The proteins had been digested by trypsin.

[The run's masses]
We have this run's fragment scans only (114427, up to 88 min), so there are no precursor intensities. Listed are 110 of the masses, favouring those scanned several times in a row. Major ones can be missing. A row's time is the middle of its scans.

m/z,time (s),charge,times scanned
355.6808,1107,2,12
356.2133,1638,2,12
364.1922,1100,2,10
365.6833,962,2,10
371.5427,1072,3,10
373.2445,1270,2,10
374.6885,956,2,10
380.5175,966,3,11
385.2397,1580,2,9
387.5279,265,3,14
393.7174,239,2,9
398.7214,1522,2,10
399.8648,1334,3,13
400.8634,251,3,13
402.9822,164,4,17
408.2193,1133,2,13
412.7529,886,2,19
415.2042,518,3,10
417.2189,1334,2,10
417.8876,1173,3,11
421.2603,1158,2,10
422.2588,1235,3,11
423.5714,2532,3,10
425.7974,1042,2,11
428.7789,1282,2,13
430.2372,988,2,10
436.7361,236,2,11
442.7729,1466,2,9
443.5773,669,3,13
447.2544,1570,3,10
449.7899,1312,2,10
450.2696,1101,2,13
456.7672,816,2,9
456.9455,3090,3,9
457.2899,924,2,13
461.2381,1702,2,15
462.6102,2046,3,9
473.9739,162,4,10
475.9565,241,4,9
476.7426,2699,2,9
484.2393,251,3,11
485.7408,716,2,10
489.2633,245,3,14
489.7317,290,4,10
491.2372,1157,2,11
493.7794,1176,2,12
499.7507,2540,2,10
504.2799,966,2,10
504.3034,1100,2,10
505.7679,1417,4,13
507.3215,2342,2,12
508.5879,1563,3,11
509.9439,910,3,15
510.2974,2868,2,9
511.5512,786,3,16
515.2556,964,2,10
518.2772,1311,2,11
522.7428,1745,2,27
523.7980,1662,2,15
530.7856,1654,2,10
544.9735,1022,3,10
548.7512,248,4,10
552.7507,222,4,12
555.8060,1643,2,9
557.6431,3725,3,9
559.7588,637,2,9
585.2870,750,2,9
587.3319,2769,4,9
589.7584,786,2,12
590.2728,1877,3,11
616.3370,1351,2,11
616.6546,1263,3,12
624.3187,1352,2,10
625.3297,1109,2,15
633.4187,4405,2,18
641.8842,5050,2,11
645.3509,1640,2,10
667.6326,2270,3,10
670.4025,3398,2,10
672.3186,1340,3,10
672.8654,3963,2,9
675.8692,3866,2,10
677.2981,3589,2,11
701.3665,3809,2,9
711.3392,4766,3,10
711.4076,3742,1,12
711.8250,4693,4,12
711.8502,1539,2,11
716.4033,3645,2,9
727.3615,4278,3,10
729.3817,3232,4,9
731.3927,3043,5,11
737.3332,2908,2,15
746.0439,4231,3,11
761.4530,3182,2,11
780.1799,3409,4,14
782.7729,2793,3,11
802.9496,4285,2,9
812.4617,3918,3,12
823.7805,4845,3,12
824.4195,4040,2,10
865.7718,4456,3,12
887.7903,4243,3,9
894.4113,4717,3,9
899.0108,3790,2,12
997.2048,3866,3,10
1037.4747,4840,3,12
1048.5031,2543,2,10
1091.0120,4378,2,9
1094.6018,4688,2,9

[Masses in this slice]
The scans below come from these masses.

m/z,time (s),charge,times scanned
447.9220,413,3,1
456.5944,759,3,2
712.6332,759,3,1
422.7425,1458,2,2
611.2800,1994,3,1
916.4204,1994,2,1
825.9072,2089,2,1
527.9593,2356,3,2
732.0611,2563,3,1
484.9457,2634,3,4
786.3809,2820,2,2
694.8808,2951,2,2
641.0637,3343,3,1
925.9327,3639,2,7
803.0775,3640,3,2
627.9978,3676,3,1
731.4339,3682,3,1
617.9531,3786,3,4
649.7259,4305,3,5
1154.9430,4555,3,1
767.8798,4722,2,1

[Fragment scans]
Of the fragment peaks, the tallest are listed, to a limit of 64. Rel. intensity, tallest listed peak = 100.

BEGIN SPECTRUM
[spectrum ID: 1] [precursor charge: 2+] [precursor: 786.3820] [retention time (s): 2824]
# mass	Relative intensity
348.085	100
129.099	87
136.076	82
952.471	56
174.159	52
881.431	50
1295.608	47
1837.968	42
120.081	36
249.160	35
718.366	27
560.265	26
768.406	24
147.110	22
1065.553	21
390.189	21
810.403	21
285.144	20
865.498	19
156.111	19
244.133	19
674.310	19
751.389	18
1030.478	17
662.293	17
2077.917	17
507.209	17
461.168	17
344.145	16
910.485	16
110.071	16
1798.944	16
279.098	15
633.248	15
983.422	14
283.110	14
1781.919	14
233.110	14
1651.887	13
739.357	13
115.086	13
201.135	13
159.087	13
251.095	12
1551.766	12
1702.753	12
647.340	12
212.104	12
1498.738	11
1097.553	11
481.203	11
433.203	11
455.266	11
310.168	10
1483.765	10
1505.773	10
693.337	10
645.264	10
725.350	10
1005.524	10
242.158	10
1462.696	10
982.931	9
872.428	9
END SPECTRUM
Best match: YIDDLAYMNIGAGR, probable, 90%
Matched peaks: 136.08 -> imm Y, 249.16 -> a(2), 344.15 -> internal-IDD, 507.21 -> b(4), 718.37 -> y(7), 881.43 -> y(8), 952.47 -> y(9), 1065.55 -> y(10), 1295.61 -> y(12)

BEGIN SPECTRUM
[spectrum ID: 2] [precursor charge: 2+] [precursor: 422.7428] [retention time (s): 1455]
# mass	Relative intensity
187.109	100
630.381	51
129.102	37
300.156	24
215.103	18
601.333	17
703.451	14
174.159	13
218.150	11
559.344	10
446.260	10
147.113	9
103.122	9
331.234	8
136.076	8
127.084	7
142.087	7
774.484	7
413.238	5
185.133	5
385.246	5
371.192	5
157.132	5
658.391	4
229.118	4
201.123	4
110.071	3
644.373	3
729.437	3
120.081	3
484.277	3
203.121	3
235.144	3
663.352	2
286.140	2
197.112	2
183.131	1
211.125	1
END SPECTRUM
Best match: DVALDLAK, confident, 99%
Matched peaks: 129.10 -> y(1)-H2O, 147.11 -> y(1), 187.11 -> a(2), 201.12 -> y(2)-NH3, 215.10 -> b(2), 218.15 -> y(2), 229.12 -> internal-LD, 286.14 -> b(3), 300.16 -> internal-ALD, 331.23 -> y(3), 413.24 -> internal-ALDL, 446.26 -> y(4), 559.34 -> y(5), 630.38 -> y(6)

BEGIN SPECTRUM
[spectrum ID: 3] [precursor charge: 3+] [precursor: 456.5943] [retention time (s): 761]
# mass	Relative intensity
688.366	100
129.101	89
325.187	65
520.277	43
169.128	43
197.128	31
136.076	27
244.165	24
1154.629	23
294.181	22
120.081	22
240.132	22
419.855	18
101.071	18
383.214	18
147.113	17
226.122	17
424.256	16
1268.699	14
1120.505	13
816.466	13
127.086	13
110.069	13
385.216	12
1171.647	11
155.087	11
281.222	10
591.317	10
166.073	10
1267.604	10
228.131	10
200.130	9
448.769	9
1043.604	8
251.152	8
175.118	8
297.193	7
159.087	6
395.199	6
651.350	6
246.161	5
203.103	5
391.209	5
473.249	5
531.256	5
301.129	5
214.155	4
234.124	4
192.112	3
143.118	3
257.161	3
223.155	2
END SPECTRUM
Best match: (+26)-VAQVQKPAPEFK, probable, 90%
Matched peaks: 101.07 -> imm Q, 120.08 -> imm F, 129.10 -> y(1)-H2O, 147.11 -> y(1), 197.13 -> b(2), 257.16 -> internal-QK, 294.18 -> y(2), 297.19 -> a(3), 325.19 -> b(3), 424.26 -> b(4), 520.28 -> y(4), 591.32 -> y(5), 688.37 -> y(6), 816.47 -> y(7), 1154.63 -> y(10)-NH3, 1171.65 -> y(10)

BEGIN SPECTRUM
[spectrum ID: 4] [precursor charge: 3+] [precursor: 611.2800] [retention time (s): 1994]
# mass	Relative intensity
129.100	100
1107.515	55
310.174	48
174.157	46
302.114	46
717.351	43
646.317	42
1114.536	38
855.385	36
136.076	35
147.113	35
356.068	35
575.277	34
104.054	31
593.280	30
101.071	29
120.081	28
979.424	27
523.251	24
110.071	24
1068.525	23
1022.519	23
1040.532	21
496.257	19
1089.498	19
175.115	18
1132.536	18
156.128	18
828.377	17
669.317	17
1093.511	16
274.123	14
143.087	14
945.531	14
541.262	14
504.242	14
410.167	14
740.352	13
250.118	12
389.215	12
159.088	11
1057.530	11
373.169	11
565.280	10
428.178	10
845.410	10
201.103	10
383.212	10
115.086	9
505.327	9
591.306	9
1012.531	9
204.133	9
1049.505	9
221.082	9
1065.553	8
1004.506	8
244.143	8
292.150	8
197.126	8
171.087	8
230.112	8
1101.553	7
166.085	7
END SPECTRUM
Best match: DPQSIQADMQAAADNAGK with an M+1 precursor, confident, 99%
Matched peaks: 101.07 -> imm Q, 104.05 -> imm M, 147.11 -> y(1), 204.13 -> y(2), 389.22 -> y(4), 410.17 -> b(4)-H2O, 428.18 -> b(4), 504.24 -> y(5), 523.25 -> b(5)-H2O, 541.26 -> b(5), 575.28 -> y(6), 646.32 -> y(7), 669.32 -> b(6), 717.35 -> y(8), 740.35 -> b(7), 828.38 -> y(9)-NH3, 845.41 -> y(9), 855.39 -> b(8)

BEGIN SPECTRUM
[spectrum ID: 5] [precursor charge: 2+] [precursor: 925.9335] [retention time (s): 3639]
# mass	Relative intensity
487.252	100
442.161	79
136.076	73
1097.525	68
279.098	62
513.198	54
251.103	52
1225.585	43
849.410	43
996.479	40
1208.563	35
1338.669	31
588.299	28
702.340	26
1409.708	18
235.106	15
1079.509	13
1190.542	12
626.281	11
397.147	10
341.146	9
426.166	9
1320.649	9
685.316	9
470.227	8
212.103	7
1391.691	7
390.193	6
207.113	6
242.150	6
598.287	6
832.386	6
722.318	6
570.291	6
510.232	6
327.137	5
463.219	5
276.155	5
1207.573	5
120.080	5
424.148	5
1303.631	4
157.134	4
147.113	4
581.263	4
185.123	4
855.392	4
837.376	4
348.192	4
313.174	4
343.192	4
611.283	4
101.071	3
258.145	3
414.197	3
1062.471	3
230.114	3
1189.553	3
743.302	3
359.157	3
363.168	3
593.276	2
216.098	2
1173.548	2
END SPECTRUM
Best match: DYYALQTFFNTPNEK, confident, 99%
Matched peaks: 101.07 -> imm Q, 120.08 -> imm F, 136.08 -> imm Y, 147.11 -> y(1), 207.11 -> internal-YA-CO, 212.10 -> internal-PN, 216.10 -> internal-NT, 230.11 -> internal-QT, 235.11 -> internal-YA, 242.15 -> internal-LQ, 251.10 -> a(2), 258.15 -> y(2)-H2O, 276.16 -> y(2), 279.10 -> b(2), 327.14 -> internal-YY, 341.15 -> internal-PNE, 348.19 -> internal-YAL, 363.17 -> internal-FNT, 424.15 -> b(3)-H2O, 442.16 -> b(3), 470.23 -> y(4)-NH3, 487.25 -> y(4), 510.23 -> internal-TFFN, 513.20 -> b(4), 570.29 -> y(5)-H2O, 588.30 -> y(5), 598.29 -> a(5), 626.28 -> b(5), 685.32 -> y(6)-NH3, 702.34 -> y(6), 832.39 -> y(7)-NH3, 837.38 -> b(7)-H2O, 849.41 -> y(7), 855.39 -> b(7), 996.48 -> y(8), 1079.51 -> y(9)-H2O, 1097.53 -> y(9), 1207.57 -> y(10)-H2O, 1208.56 -> y(10)-NH3, 1225.59 -> y(10), 1320.65 -> y(11)-H2O, 1338.67 -> y(11), 1391.69 -> y(12)-H2O, 1409.71 -> y(12)

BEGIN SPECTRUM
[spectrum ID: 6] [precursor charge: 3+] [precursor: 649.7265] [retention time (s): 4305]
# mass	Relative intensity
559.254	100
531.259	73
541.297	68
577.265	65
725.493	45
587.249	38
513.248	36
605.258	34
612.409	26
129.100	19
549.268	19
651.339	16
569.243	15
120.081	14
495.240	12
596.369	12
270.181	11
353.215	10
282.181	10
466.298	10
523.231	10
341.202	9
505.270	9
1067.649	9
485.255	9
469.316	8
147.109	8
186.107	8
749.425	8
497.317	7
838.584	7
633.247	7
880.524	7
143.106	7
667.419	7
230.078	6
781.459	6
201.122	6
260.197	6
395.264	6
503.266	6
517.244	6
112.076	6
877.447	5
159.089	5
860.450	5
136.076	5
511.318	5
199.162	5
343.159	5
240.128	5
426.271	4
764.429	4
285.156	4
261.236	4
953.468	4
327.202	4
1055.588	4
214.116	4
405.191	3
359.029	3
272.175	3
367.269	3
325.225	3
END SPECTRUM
Best match: GVLK(fo)AVANVNDIIAPALIK, probable, 90%
Matched peaks: 129.10 -> a(2), 260.20 -> y(2), 270.18 -> b(3), 426.27 -> b(4), 469.32 -> a(5), 497.32 -> b(5), 596.37 -> b(6), 612.41 -> y(6), 667.42 -> b(7), 725.49 -> y(7), 764.43 -> b(8)-NH3, 781.46 -> b(8), 838.58 -> y(8), 880.52 -> b(9), 1067.65 -> y(10)

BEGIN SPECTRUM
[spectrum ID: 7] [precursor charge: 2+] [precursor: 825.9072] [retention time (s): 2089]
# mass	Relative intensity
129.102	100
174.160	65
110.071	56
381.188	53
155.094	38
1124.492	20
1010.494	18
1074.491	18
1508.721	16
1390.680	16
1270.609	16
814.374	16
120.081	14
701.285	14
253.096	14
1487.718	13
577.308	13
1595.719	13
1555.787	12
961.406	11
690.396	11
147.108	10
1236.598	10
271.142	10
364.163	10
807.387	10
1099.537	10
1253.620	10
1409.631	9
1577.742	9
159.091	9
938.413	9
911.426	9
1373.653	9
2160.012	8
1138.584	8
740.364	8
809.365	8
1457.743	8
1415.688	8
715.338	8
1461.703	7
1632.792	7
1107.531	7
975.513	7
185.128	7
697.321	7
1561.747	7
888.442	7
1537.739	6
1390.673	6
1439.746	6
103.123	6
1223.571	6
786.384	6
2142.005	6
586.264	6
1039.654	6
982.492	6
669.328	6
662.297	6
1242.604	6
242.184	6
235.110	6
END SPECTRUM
Best match: LKDAVWEFDGDVEK, probable, 90%
Matched peaks: 120.08 -> imm F, 129.10 -> y(1)-H2O, 159.09 -> imm W, 242.18 -> b(2), 662.30 -> y(6), 809.37 -> y(7), 938.41 -> y(8), 1124.49 -> y(9), 1223.57 -> y(10), 1409.63 -> y(12), 1537.74 -> y(13)

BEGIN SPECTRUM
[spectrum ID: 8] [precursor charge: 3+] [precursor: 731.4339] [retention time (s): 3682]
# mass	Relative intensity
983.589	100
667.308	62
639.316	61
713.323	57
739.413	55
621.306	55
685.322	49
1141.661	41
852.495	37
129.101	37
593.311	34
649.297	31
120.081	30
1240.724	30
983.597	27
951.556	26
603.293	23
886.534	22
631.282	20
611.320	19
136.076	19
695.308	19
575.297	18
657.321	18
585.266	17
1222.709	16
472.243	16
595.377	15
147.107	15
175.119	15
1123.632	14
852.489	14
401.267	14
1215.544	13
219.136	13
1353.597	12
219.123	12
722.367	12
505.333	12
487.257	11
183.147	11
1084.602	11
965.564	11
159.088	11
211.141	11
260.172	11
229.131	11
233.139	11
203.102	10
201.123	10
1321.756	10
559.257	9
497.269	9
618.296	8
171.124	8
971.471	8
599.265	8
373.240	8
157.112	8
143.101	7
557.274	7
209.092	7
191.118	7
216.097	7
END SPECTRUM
Best match: NKPITANIVVGTPGTVLDLIR with an M+1 precursor, probable, 90%
Matched peaks: 175.12 -> y(1), 497.27 -> internal-PITAN, 739.41 -> b(7), 852.50 -> b(8), 886.53 -> y(8), 951.56 -> b(9), 983.59 -> y(9), 1141.66 -> y(11), 1222.71 -> y(12)-H2O, 1240.72 -> y(12)

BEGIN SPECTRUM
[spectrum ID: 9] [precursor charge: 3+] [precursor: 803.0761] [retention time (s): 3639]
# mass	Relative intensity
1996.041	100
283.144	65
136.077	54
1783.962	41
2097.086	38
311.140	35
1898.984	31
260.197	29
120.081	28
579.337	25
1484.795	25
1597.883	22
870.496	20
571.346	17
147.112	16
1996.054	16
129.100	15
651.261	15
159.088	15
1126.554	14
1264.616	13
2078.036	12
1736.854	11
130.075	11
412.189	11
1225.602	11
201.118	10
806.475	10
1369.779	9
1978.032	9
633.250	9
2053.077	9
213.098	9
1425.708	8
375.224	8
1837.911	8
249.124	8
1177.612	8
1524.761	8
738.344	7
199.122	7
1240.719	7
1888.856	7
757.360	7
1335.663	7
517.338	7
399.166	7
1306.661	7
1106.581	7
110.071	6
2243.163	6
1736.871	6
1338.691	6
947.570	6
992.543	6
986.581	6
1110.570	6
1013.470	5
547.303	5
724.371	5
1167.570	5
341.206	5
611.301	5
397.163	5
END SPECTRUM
Best match: YFTPDWLDETRIPTTPVDLK, confident, 99%
Matched peaks: 120.08 -> imm F, 136.08 -> imm Y, 147.11 -> y(1), 249.12 -> internal-FT, 260.20 -> y(2), 283.14 -> a(2), 311.14 -> b(2), 375.22 -> y(3), 399.17 -> internal-PDW, 412.19 -> b(3), 571.35 -> y(5), 611.30 -> internal-PTTPVD, 870.50 -> y(8), 1240.72 -> y(11), 1369.78 -> y(12), 1484.80 -> y(13), 1597.88 -> y(14), 1783.96 -> y(15), 1898.98 -> y(16), 1978.03 -> y(17)-H2O, 1996.04 -> y(17), 2097.09 -> y(18)

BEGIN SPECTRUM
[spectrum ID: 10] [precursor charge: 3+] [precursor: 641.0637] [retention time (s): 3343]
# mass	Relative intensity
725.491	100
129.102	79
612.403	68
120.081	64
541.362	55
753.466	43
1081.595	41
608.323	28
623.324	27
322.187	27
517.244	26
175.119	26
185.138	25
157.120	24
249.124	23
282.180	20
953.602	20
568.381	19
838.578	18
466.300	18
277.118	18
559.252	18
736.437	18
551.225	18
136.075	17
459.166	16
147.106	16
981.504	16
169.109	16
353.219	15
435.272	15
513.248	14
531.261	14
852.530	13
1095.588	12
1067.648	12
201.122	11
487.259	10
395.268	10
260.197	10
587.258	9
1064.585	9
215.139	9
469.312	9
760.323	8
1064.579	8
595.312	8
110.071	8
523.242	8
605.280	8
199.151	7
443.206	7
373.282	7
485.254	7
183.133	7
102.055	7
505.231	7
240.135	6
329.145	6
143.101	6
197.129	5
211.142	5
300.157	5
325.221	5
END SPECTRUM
Best match: GVLKAVANVNDIIAPALIK with an M+2 precursor, confident, 99%
Matched peaks: 129.10 -> a(2), 240.14 -> internal-APA, 260.20 -> y(2), 282.18 -> internal-IAP, 329.15 -> internal-VND, 353.22 -> internal-IAPA, 373.28 -> y(3), 395.27 -> internal-IIAP, 469.31 -> b(5), 541.36 -> y(5), 568.38 -> b(6), 612.40 -> y(6), 725.49 -> y(7), 736.44 -> b(8)-NH3, 753.47 -> b(8), 838.58 -> y(8), 852.53 -> b(9), 953.60 -> y(9), 1064.58 -> b(11)-NH3, 1067.65 -> y(10), 1081.60 -> b(11)

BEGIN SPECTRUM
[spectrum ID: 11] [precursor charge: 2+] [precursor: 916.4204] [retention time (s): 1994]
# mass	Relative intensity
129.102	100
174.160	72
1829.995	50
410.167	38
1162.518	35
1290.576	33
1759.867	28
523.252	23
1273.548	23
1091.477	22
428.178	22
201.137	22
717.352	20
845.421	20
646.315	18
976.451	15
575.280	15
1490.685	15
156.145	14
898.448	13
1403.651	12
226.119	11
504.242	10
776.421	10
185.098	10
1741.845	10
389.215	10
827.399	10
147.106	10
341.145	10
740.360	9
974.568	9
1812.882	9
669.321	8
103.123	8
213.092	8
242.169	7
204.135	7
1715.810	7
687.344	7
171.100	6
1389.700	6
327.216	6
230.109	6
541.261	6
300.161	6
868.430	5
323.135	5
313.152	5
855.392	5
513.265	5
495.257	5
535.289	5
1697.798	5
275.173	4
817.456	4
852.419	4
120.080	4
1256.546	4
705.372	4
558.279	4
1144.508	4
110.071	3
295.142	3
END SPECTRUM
Best match: DPQSIQADMQAAADNAGK with an M+1 precursor, confident, 99%
Matched peaks: 129.10 -> y(1)-H2O, 204.14 -> y(2), 226.12 -> internal-PQ, 275.17 -> y(3), 313.15 -> a(3), 323.14 -> b(3)-H2O, 341.15 -> b(3), 389.22 -> y(4), 410.17 -> b(4)-H2O, 428.18 -> b(4), 504.24 -> y(5), 513.27 -> a(5), 523.25 -> b(5)-H2O, 541.26 -> b(5), 575.28 -> y(6), 646.32 -> y(7), 669.32 -> b(6), 717.35 -> y(8), 740.36 -> b(7), 827.40 -> y(9)-H2O, 845.42 -> y(9), 855.39 -> b(8), 976.45 -> y(10), 1091.48 -> y(11), 1144.51 -> y(12)-H2O, 1162.52 -> y(12), 1256.55 -> b(12), 1273.55 -> y(13)-NH3, 1290.58 -> y(13), 1403.65 -> y(14), 1490.69 -> y(15), 1697.80 -> y(17)-H2O, 1715.81 -> y(17)

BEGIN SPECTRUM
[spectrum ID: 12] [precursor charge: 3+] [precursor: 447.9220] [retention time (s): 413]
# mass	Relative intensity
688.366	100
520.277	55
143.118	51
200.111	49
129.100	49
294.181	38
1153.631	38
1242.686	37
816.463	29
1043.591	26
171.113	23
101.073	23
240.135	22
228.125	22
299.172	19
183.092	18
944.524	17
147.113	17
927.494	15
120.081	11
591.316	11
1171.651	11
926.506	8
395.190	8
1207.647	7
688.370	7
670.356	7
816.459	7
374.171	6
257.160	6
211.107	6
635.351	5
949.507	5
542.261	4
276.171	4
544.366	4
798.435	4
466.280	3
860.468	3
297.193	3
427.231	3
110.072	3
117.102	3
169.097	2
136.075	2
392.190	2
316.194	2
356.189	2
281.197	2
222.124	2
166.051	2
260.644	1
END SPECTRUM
Against scan 3, the neutral mass is about 26.02 Da lighter. The peaks in common include scan 3's y(1), y(2), y(4), y(5), y(6), y(7) and y(10). Shifted by that mass: scan 3's b(2) to 171.11, b(3) to 299.17.
Best match: VAQVQKPAPEFK, confident, 99%
Matched peaks: 101.07 -> imm Q, 120.08 -> imm F, 143.12 -> a(2), 147.11 -> y(1), 169.10 -> internal-PA, 171.11 -> b(2), 257.16 -> internal-QK, 260.64 -> y(4)(2+), 276.17 -> y(2)-H2O, 294.18 -> y(2), 297.19 -> internal-KPA, 299.17 -> b(3), 374.17 -> internal-PEF, 395.19 -> internal-PAPE, 427.23 -> internal-AQVQ, 520.28 -> y(4), 542.26 -> internal-PAPEF, 591.32 -> y(5), 670.36 -> y(6)-H2O, 688.37 -> y(6), 816.46 -> y(7), 926.51 -> y(8)-H2O, 927.49 -> y(8)-NH3, 944.52 -> y(8), 1043.59 -> y(9), 1153.63 -> y(10)-H2O, 1171.65 -> y(10), 1242.69 -> y(11)

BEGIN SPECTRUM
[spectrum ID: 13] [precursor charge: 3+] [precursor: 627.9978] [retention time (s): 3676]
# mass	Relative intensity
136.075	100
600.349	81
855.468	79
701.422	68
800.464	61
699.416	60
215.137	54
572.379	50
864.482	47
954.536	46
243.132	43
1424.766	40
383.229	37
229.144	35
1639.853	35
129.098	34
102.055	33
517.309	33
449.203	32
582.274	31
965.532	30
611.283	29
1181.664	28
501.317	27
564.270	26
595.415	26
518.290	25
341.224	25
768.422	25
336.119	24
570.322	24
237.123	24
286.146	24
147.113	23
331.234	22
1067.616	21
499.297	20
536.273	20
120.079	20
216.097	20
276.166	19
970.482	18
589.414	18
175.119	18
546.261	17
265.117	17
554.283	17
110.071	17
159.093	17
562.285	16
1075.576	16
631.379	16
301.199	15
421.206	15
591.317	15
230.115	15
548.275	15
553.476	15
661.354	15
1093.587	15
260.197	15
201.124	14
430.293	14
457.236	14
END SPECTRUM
Best match: LESQGWNLVSHILETR, confident, 99%
Matched peaks: 102.06 -> imm E, 110.07 -> imm H, 159.09 -> imm W, 175.12 -> y(1), 215.14 -> a(2), 243.13 -> b(2), 276.17 -> y(2), 518.29 -> y(4), 631.38 -> y(5), 855.47 -> y(7), 954.54 -> y(8), 1067.62 -> y(9), 1181.66 -> y(10), 1424.77 -> y(12), 1639.85 -> y(14)

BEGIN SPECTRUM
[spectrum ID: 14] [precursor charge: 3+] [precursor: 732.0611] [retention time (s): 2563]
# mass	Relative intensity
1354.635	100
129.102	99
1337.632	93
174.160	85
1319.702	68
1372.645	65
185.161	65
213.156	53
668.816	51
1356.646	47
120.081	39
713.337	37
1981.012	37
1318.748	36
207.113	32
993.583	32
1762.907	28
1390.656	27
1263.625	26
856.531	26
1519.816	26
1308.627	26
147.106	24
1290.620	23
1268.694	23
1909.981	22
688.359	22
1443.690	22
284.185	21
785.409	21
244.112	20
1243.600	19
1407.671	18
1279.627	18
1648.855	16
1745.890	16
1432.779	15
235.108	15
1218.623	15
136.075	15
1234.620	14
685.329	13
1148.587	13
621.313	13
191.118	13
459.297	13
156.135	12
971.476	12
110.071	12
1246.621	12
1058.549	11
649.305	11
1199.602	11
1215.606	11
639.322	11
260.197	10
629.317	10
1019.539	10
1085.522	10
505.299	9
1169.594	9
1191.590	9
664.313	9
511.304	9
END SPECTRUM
Best match: VLAFNESNPDLHGQLVAQLK with an M+1 precursor, confident, 99%
Matched peaks: 110.07 -> imm H, 120.08 -> imm F, 129.10 -> y(1)-H2O, 213.16 -> b(2), 260.20 -> y(2), 459.30 -> y(4), 856.53 -> y(8), 993.58 -> y(9), 1318.75 -> y(12), 1337.63 -> b(12), 1432.78 -> y(13), 1519.82 -> y(14), 1648.86 -> y(15), 1745.89 -> y(16)-NH3, 1762.91 -> y(16), 1909.98 -> y(17), 1981.01 -> y(18)

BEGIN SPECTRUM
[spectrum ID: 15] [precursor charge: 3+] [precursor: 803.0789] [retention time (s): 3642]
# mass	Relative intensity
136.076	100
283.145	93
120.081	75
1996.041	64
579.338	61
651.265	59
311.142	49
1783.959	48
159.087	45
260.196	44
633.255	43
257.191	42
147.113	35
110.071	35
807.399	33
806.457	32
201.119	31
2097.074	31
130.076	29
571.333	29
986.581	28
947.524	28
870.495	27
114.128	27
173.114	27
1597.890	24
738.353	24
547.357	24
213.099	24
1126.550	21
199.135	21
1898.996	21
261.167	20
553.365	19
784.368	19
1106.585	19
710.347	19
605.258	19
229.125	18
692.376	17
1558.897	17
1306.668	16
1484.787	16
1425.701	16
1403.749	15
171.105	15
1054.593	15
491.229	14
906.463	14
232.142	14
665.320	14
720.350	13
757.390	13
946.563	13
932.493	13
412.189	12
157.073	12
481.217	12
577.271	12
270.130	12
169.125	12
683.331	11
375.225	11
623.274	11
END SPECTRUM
The same precursor as scan 9 and at about the same time. The peaks in common include scan 9's y(3), y(8), y(13), y(14), y(15), y(16), y(17) and y(18).
Best match: YFTPDWLDETRIPTTPVDLK, confident, 99%
Matched peaks: 120.08 -> imm F, 136.08 -> imm Y, 147.11 -> y(1), 260.20 -> y(2), 283.15 -> a(2), 311.14 -> b(2), 375.23 -> y(3), 412.19 -> b(3), 491.23 -> b(4)-H2O, 870.50 -> y(8), 1484.79 -> y(13), 1597.89 -> y(14), 1783.96 -> y(15), 1899.00 -> y(16), 1996.04 -> y(17), 2097.07 -> y(18)

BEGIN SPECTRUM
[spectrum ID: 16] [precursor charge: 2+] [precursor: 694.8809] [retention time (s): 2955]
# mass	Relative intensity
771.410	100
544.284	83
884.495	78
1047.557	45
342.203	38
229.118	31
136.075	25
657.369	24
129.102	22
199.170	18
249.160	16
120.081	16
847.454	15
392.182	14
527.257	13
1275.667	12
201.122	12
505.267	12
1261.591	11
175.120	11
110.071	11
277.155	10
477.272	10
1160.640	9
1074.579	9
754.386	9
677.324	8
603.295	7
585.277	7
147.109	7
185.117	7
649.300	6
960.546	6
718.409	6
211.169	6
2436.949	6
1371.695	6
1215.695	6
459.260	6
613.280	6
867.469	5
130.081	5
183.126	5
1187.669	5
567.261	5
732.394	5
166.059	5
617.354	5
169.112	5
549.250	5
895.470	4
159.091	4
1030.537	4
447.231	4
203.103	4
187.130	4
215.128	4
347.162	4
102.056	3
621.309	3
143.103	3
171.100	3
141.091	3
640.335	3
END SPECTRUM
Best match: IDLYINLPSANR, confident, 99%
Matched peaks: 136.08 -> imm Y, 175.12 -> y(1), 201.12 -> a(2), 229.12 -> b(2), 249.16 -> internal-LY-CO, 277.16 -> internal-LY, 342.20 -> b(3), 392.18 -> internal-DLY, 447.23 -> y(4), 477.27 -> a(4), 505.27 -> b(4), 527.26 -> y(5)-NH3, 544.28 -> y(5), 640.34 -> y(6)-NH3, 657.37 -> y(6), 732.39 -> b(6), 754.39 -> y(7)-NH3, 771.41 -> y(7), 867.47 -> y(8)-NH3, 884.50 -> y(8), 1030.54 -> y(9)-NH3, 1047.56 -> y(9), 1160.64 -> y(10), 1275.67 -> y(11)

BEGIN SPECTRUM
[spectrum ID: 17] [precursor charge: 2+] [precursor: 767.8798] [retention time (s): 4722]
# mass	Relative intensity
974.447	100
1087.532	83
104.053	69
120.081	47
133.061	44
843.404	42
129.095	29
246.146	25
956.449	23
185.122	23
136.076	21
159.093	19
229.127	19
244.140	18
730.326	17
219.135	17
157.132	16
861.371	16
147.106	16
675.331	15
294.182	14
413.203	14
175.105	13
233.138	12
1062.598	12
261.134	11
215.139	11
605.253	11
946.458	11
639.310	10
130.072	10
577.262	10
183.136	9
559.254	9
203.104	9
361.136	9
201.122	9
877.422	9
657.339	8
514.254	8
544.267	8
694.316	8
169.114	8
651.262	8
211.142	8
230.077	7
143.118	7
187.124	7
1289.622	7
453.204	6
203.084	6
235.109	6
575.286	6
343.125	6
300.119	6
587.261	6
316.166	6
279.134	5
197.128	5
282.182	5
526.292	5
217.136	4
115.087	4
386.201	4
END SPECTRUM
Best match: LPSDITTDMLMAIN, confident, 99%
Matched peaks: 104.05 -> imm M, 133.06 -> y(1), 197.13 -> internal-IT-H2O, 203.08 -> internal-MA, 203.10 -> internal-TT, 211.14 -> b(2), 215.14 -> internal-IT, 246.15 -> y(2), 300.12 -> internal-PSD, 316.17 -> internal-LMA, 413.20 -> b(4), 514.25 -> internal-PSDIT, 526.29 -> b(5), 675.33 -> y(6)-NH3, 843.40 -> b(8), 946.46 -> a(9), 956.45 -> b(9)-H2O, 974.45 -> b(9), 1087.53 -> b(10), 1289.62 -> b(12)

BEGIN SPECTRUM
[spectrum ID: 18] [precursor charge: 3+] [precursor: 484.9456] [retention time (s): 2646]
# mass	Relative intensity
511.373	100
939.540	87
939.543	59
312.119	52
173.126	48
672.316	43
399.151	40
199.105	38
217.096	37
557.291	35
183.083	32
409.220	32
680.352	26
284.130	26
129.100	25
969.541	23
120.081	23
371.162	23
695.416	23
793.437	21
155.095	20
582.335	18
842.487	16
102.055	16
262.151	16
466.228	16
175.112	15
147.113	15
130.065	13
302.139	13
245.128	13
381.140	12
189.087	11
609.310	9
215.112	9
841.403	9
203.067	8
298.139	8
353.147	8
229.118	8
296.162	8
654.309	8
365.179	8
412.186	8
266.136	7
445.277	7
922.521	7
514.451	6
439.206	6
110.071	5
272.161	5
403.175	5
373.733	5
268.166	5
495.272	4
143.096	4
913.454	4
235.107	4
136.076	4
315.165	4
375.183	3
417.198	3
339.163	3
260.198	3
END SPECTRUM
Best match: VVDSIPFLHNAIK, confident, 99%
Matched peaks: 110.07 -> imm H, 120.08 -> imm F, 129.10 -> y(1)-H2O, 147.11 -> y(1), 260.20 -> y(2), 296.16 -> b(3)-H2O, 445.28 -> y(4), 582.34 -> y(5), 695.42 -> y(6), 842.49 -> y(7), 922.52 -> y(8)-NH3, 939.54 -> y(8)

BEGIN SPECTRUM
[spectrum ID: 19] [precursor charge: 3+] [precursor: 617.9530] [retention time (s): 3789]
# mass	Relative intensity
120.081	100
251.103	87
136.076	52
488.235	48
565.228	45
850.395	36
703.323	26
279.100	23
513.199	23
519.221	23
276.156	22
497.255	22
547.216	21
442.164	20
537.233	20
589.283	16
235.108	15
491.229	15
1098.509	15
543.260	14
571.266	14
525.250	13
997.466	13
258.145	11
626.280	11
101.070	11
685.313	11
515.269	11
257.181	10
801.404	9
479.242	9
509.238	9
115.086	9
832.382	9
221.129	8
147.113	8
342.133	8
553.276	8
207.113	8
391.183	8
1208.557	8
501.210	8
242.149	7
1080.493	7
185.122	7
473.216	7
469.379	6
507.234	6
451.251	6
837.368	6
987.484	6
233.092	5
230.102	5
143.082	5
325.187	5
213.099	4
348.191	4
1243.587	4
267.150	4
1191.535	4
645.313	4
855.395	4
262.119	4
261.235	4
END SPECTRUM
Against scan 5, this peptide measures about 0.98 Da heavier. The peaks in common include scan 5's b(2), b(3), b(4), b(5), b(7), y(1) and y(2). Moved by the same mass: scan 5's y(4) to 488.24, y(5) to 589.28, y(6) to 703.32, y(7) to 850.40, y(8) to 997.47.
Best match: DYYALQTFFNTPN(deam)EK, confident, 99%
Matched peaks: 101.07 -> imm Q, 120.08 -> imm F, 136.08 -> imm Y, 147.11 -> y(1), 207.11 -> internal-YA-CO, 235.11 -> internal-YA, 242.15 -> internal-LQ, 251.10 -> a(2), 258.15 -> y(2)-H2O, 262.12 -> internal-FN, 276.16 -> y(2), 279.10 -> b(2), 348.19 -> internal-YAL, 391.18 -> y(3), 442.16 -> b(3), 488.24 -> y(4), 513.20 -> b(4), 571.27 -> y(5)-H2O, 589.28 -> y(5), 626.28 -> b(5), 685.31 -> y(6)-H2O, 703.32 -> y(6), 832.38 -> y(7)-H2O, 837.37 -> b(7)-H2O, 850.40 -> y(7), 855.40 -> b(7), 997.47 -> y(8), 1080.49 -> y(9)-H2O, 1098.51 -> y(9), 1208.56 -> y(10)-H2O

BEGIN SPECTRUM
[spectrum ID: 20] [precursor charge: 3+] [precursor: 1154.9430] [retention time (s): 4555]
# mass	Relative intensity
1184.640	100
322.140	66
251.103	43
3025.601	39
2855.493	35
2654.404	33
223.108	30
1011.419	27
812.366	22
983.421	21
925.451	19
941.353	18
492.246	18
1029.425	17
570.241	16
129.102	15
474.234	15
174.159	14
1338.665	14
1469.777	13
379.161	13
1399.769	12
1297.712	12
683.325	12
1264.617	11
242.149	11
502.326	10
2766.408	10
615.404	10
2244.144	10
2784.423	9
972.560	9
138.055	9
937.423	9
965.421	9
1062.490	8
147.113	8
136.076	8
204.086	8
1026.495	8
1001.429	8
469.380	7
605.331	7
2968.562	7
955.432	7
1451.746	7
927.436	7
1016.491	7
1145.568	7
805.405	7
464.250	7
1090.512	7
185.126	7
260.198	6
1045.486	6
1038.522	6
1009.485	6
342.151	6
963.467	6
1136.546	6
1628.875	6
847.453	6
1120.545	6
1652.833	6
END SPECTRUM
Best match: SYAIGIAEPLSLHVDTYGTATKSDDEIIEIIK, probable, 90%
Matched peaks: 129.10 -> y(1)-H2O, 136.08 -> imm Y, 147.11 -> y(1), 223.11 -> a(2), 242.15 -> internal-AIG, 251.10 -> b(2), 260.20 -> y(2), 322.14 -> b(3), 464.25 -> a(5), 474.23 -> b(5)-H2O, 492.25 -> b(5), 502.33 -> y(4), 605.33 -> b(6), 615.40 -> y(5), 805.41 -> b(8), 972.56 -> y(8)

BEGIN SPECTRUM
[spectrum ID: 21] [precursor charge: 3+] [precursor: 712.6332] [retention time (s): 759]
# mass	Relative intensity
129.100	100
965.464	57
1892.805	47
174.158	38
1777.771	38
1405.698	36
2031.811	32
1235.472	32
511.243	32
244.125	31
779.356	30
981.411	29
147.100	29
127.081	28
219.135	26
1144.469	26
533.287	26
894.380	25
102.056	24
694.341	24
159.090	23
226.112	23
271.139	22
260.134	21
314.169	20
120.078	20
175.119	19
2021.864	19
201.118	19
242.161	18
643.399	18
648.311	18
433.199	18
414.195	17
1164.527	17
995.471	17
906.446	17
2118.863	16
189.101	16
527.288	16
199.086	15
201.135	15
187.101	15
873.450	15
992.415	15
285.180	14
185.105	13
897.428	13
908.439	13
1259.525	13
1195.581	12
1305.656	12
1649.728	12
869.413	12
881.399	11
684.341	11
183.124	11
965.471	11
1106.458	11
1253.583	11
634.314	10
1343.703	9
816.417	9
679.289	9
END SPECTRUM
Best match: NEDQRPHDYSDMDNFPR, confident, 99%
Matched peaks: 102.06 -> imm E, 175.12 -> y(1), 533.29 -> y(4), 648.31 -> y(5), 779.36 -> y(6), 894.38 -> y(7), 981.41 -> y(8), 992.42 -> b(8), 1144.47 -> y(9), 1649.73 -> y(13), 1777.77 -> y(14), 1892.81 -> y(15), 2021.86 -> y(16)

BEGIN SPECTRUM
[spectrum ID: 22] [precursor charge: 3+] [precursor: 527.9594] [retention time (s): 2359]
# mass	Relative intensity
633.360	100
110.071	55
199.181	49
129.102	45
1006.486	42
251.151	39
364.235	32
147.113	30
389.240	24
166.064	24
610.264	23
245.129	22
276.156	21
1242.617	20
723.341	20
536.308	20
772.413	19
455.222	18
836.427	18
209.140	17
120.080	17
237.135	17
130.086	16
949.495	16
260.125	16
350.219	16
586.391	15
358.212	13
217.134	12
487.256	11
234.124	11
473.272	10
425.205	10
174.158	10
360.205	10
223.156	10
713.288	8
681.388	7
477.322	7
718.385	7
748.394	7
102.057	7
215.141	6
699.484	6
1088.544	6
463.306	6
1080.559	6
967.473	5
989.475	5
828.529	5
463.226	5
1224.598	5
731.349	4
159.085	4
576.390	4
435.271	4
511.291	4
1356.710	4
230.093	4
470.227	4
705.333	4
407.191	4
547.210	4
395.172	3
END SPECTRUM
Best match: ILIHVGSNDPFLEK, confident, 99%
Matched peaks: 102.06 -> imm E, 110.07 -> imm H, 120.08 -> imm F, 129.10 -> y(1)-H2O, 130.09 -> y(1)-NH3, 147.11 -> y(1), 199.18 -> a(2), 209.14 -> internal-HV-CO, 217.13 -> internal-PF-CO, 223.16 -> internal-IH-CO, 237.14 -> internal-HV, 245.13 -> internal-PF, 251.15 -> internal-IH, 276.16 -> y(2), 350.22 -> internal-IHV, 358.21 -> internal-PFL, 364.24 -> internal-LIH, 389.24 -> y(3), 463.31 -> internal-LIHV, 477.32 -> b(4), 487.26 -> internal-PFLE, 536.31 -> y(4), 576.39 -> b(5), 633.36 -> y(5), 718.39 -> b(13)(2+), 748.39 -> y(6), 989.48 -> y(9)-NH3, 1006.49 -> y(9), 1088.54 -> y(10)-NH3, 1224.60 -> y(11)-H2O, 1242.62 -> y(11)

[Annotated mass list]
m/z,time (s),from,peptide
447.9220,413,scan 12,VAQVQKPAPEFK
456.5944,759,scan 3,(+26)-VAQVQKPAPEFK
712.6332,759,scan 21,NEDQRPHDYSDMDNFPR
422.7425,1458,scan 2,DVALDLAK
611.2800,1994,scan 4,DPQSIQADMQAAADNAGK with an M+1 precursor
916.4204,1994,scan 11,DPQSIQADMQAAADNAGK with an M+1 precursor
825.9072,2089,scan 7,LKDAVWEFDGDVEK
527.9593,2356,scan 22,ILIHVGSNDPFLEK
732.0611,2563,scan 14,VLAFNESNPDLHGQLVAQLK with an M+1 precursor
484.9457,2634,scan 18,VVDSIPFLHNAIK
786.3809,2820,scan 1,YIDDLAYMNIGAGR
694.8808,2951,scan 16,IDLYINLPSANR
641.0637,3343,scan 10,GVLKAVANVNDIIAPALIK with an M+2 precursor
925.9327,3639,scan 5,DYYALQTFFNTPNEK
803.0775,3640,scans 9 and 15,YFTPDWLDETRIPTTPVDLK
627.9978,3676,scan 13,LESQGWNLVSHILETR
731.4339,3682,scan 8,NKPITANIVVGTPGTVLDLIR with an M+1 precursor
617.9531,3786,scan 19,DYYALQTFFNTPN(deam)EK
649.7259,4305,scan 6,GVLK(fo)AVANVNDIIAPALIK
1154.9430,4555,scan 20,SYAIGIAEPLSLHVDTYGTATKSDDEIIEIIK
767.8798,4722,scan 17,LPSDITTDMLMAIN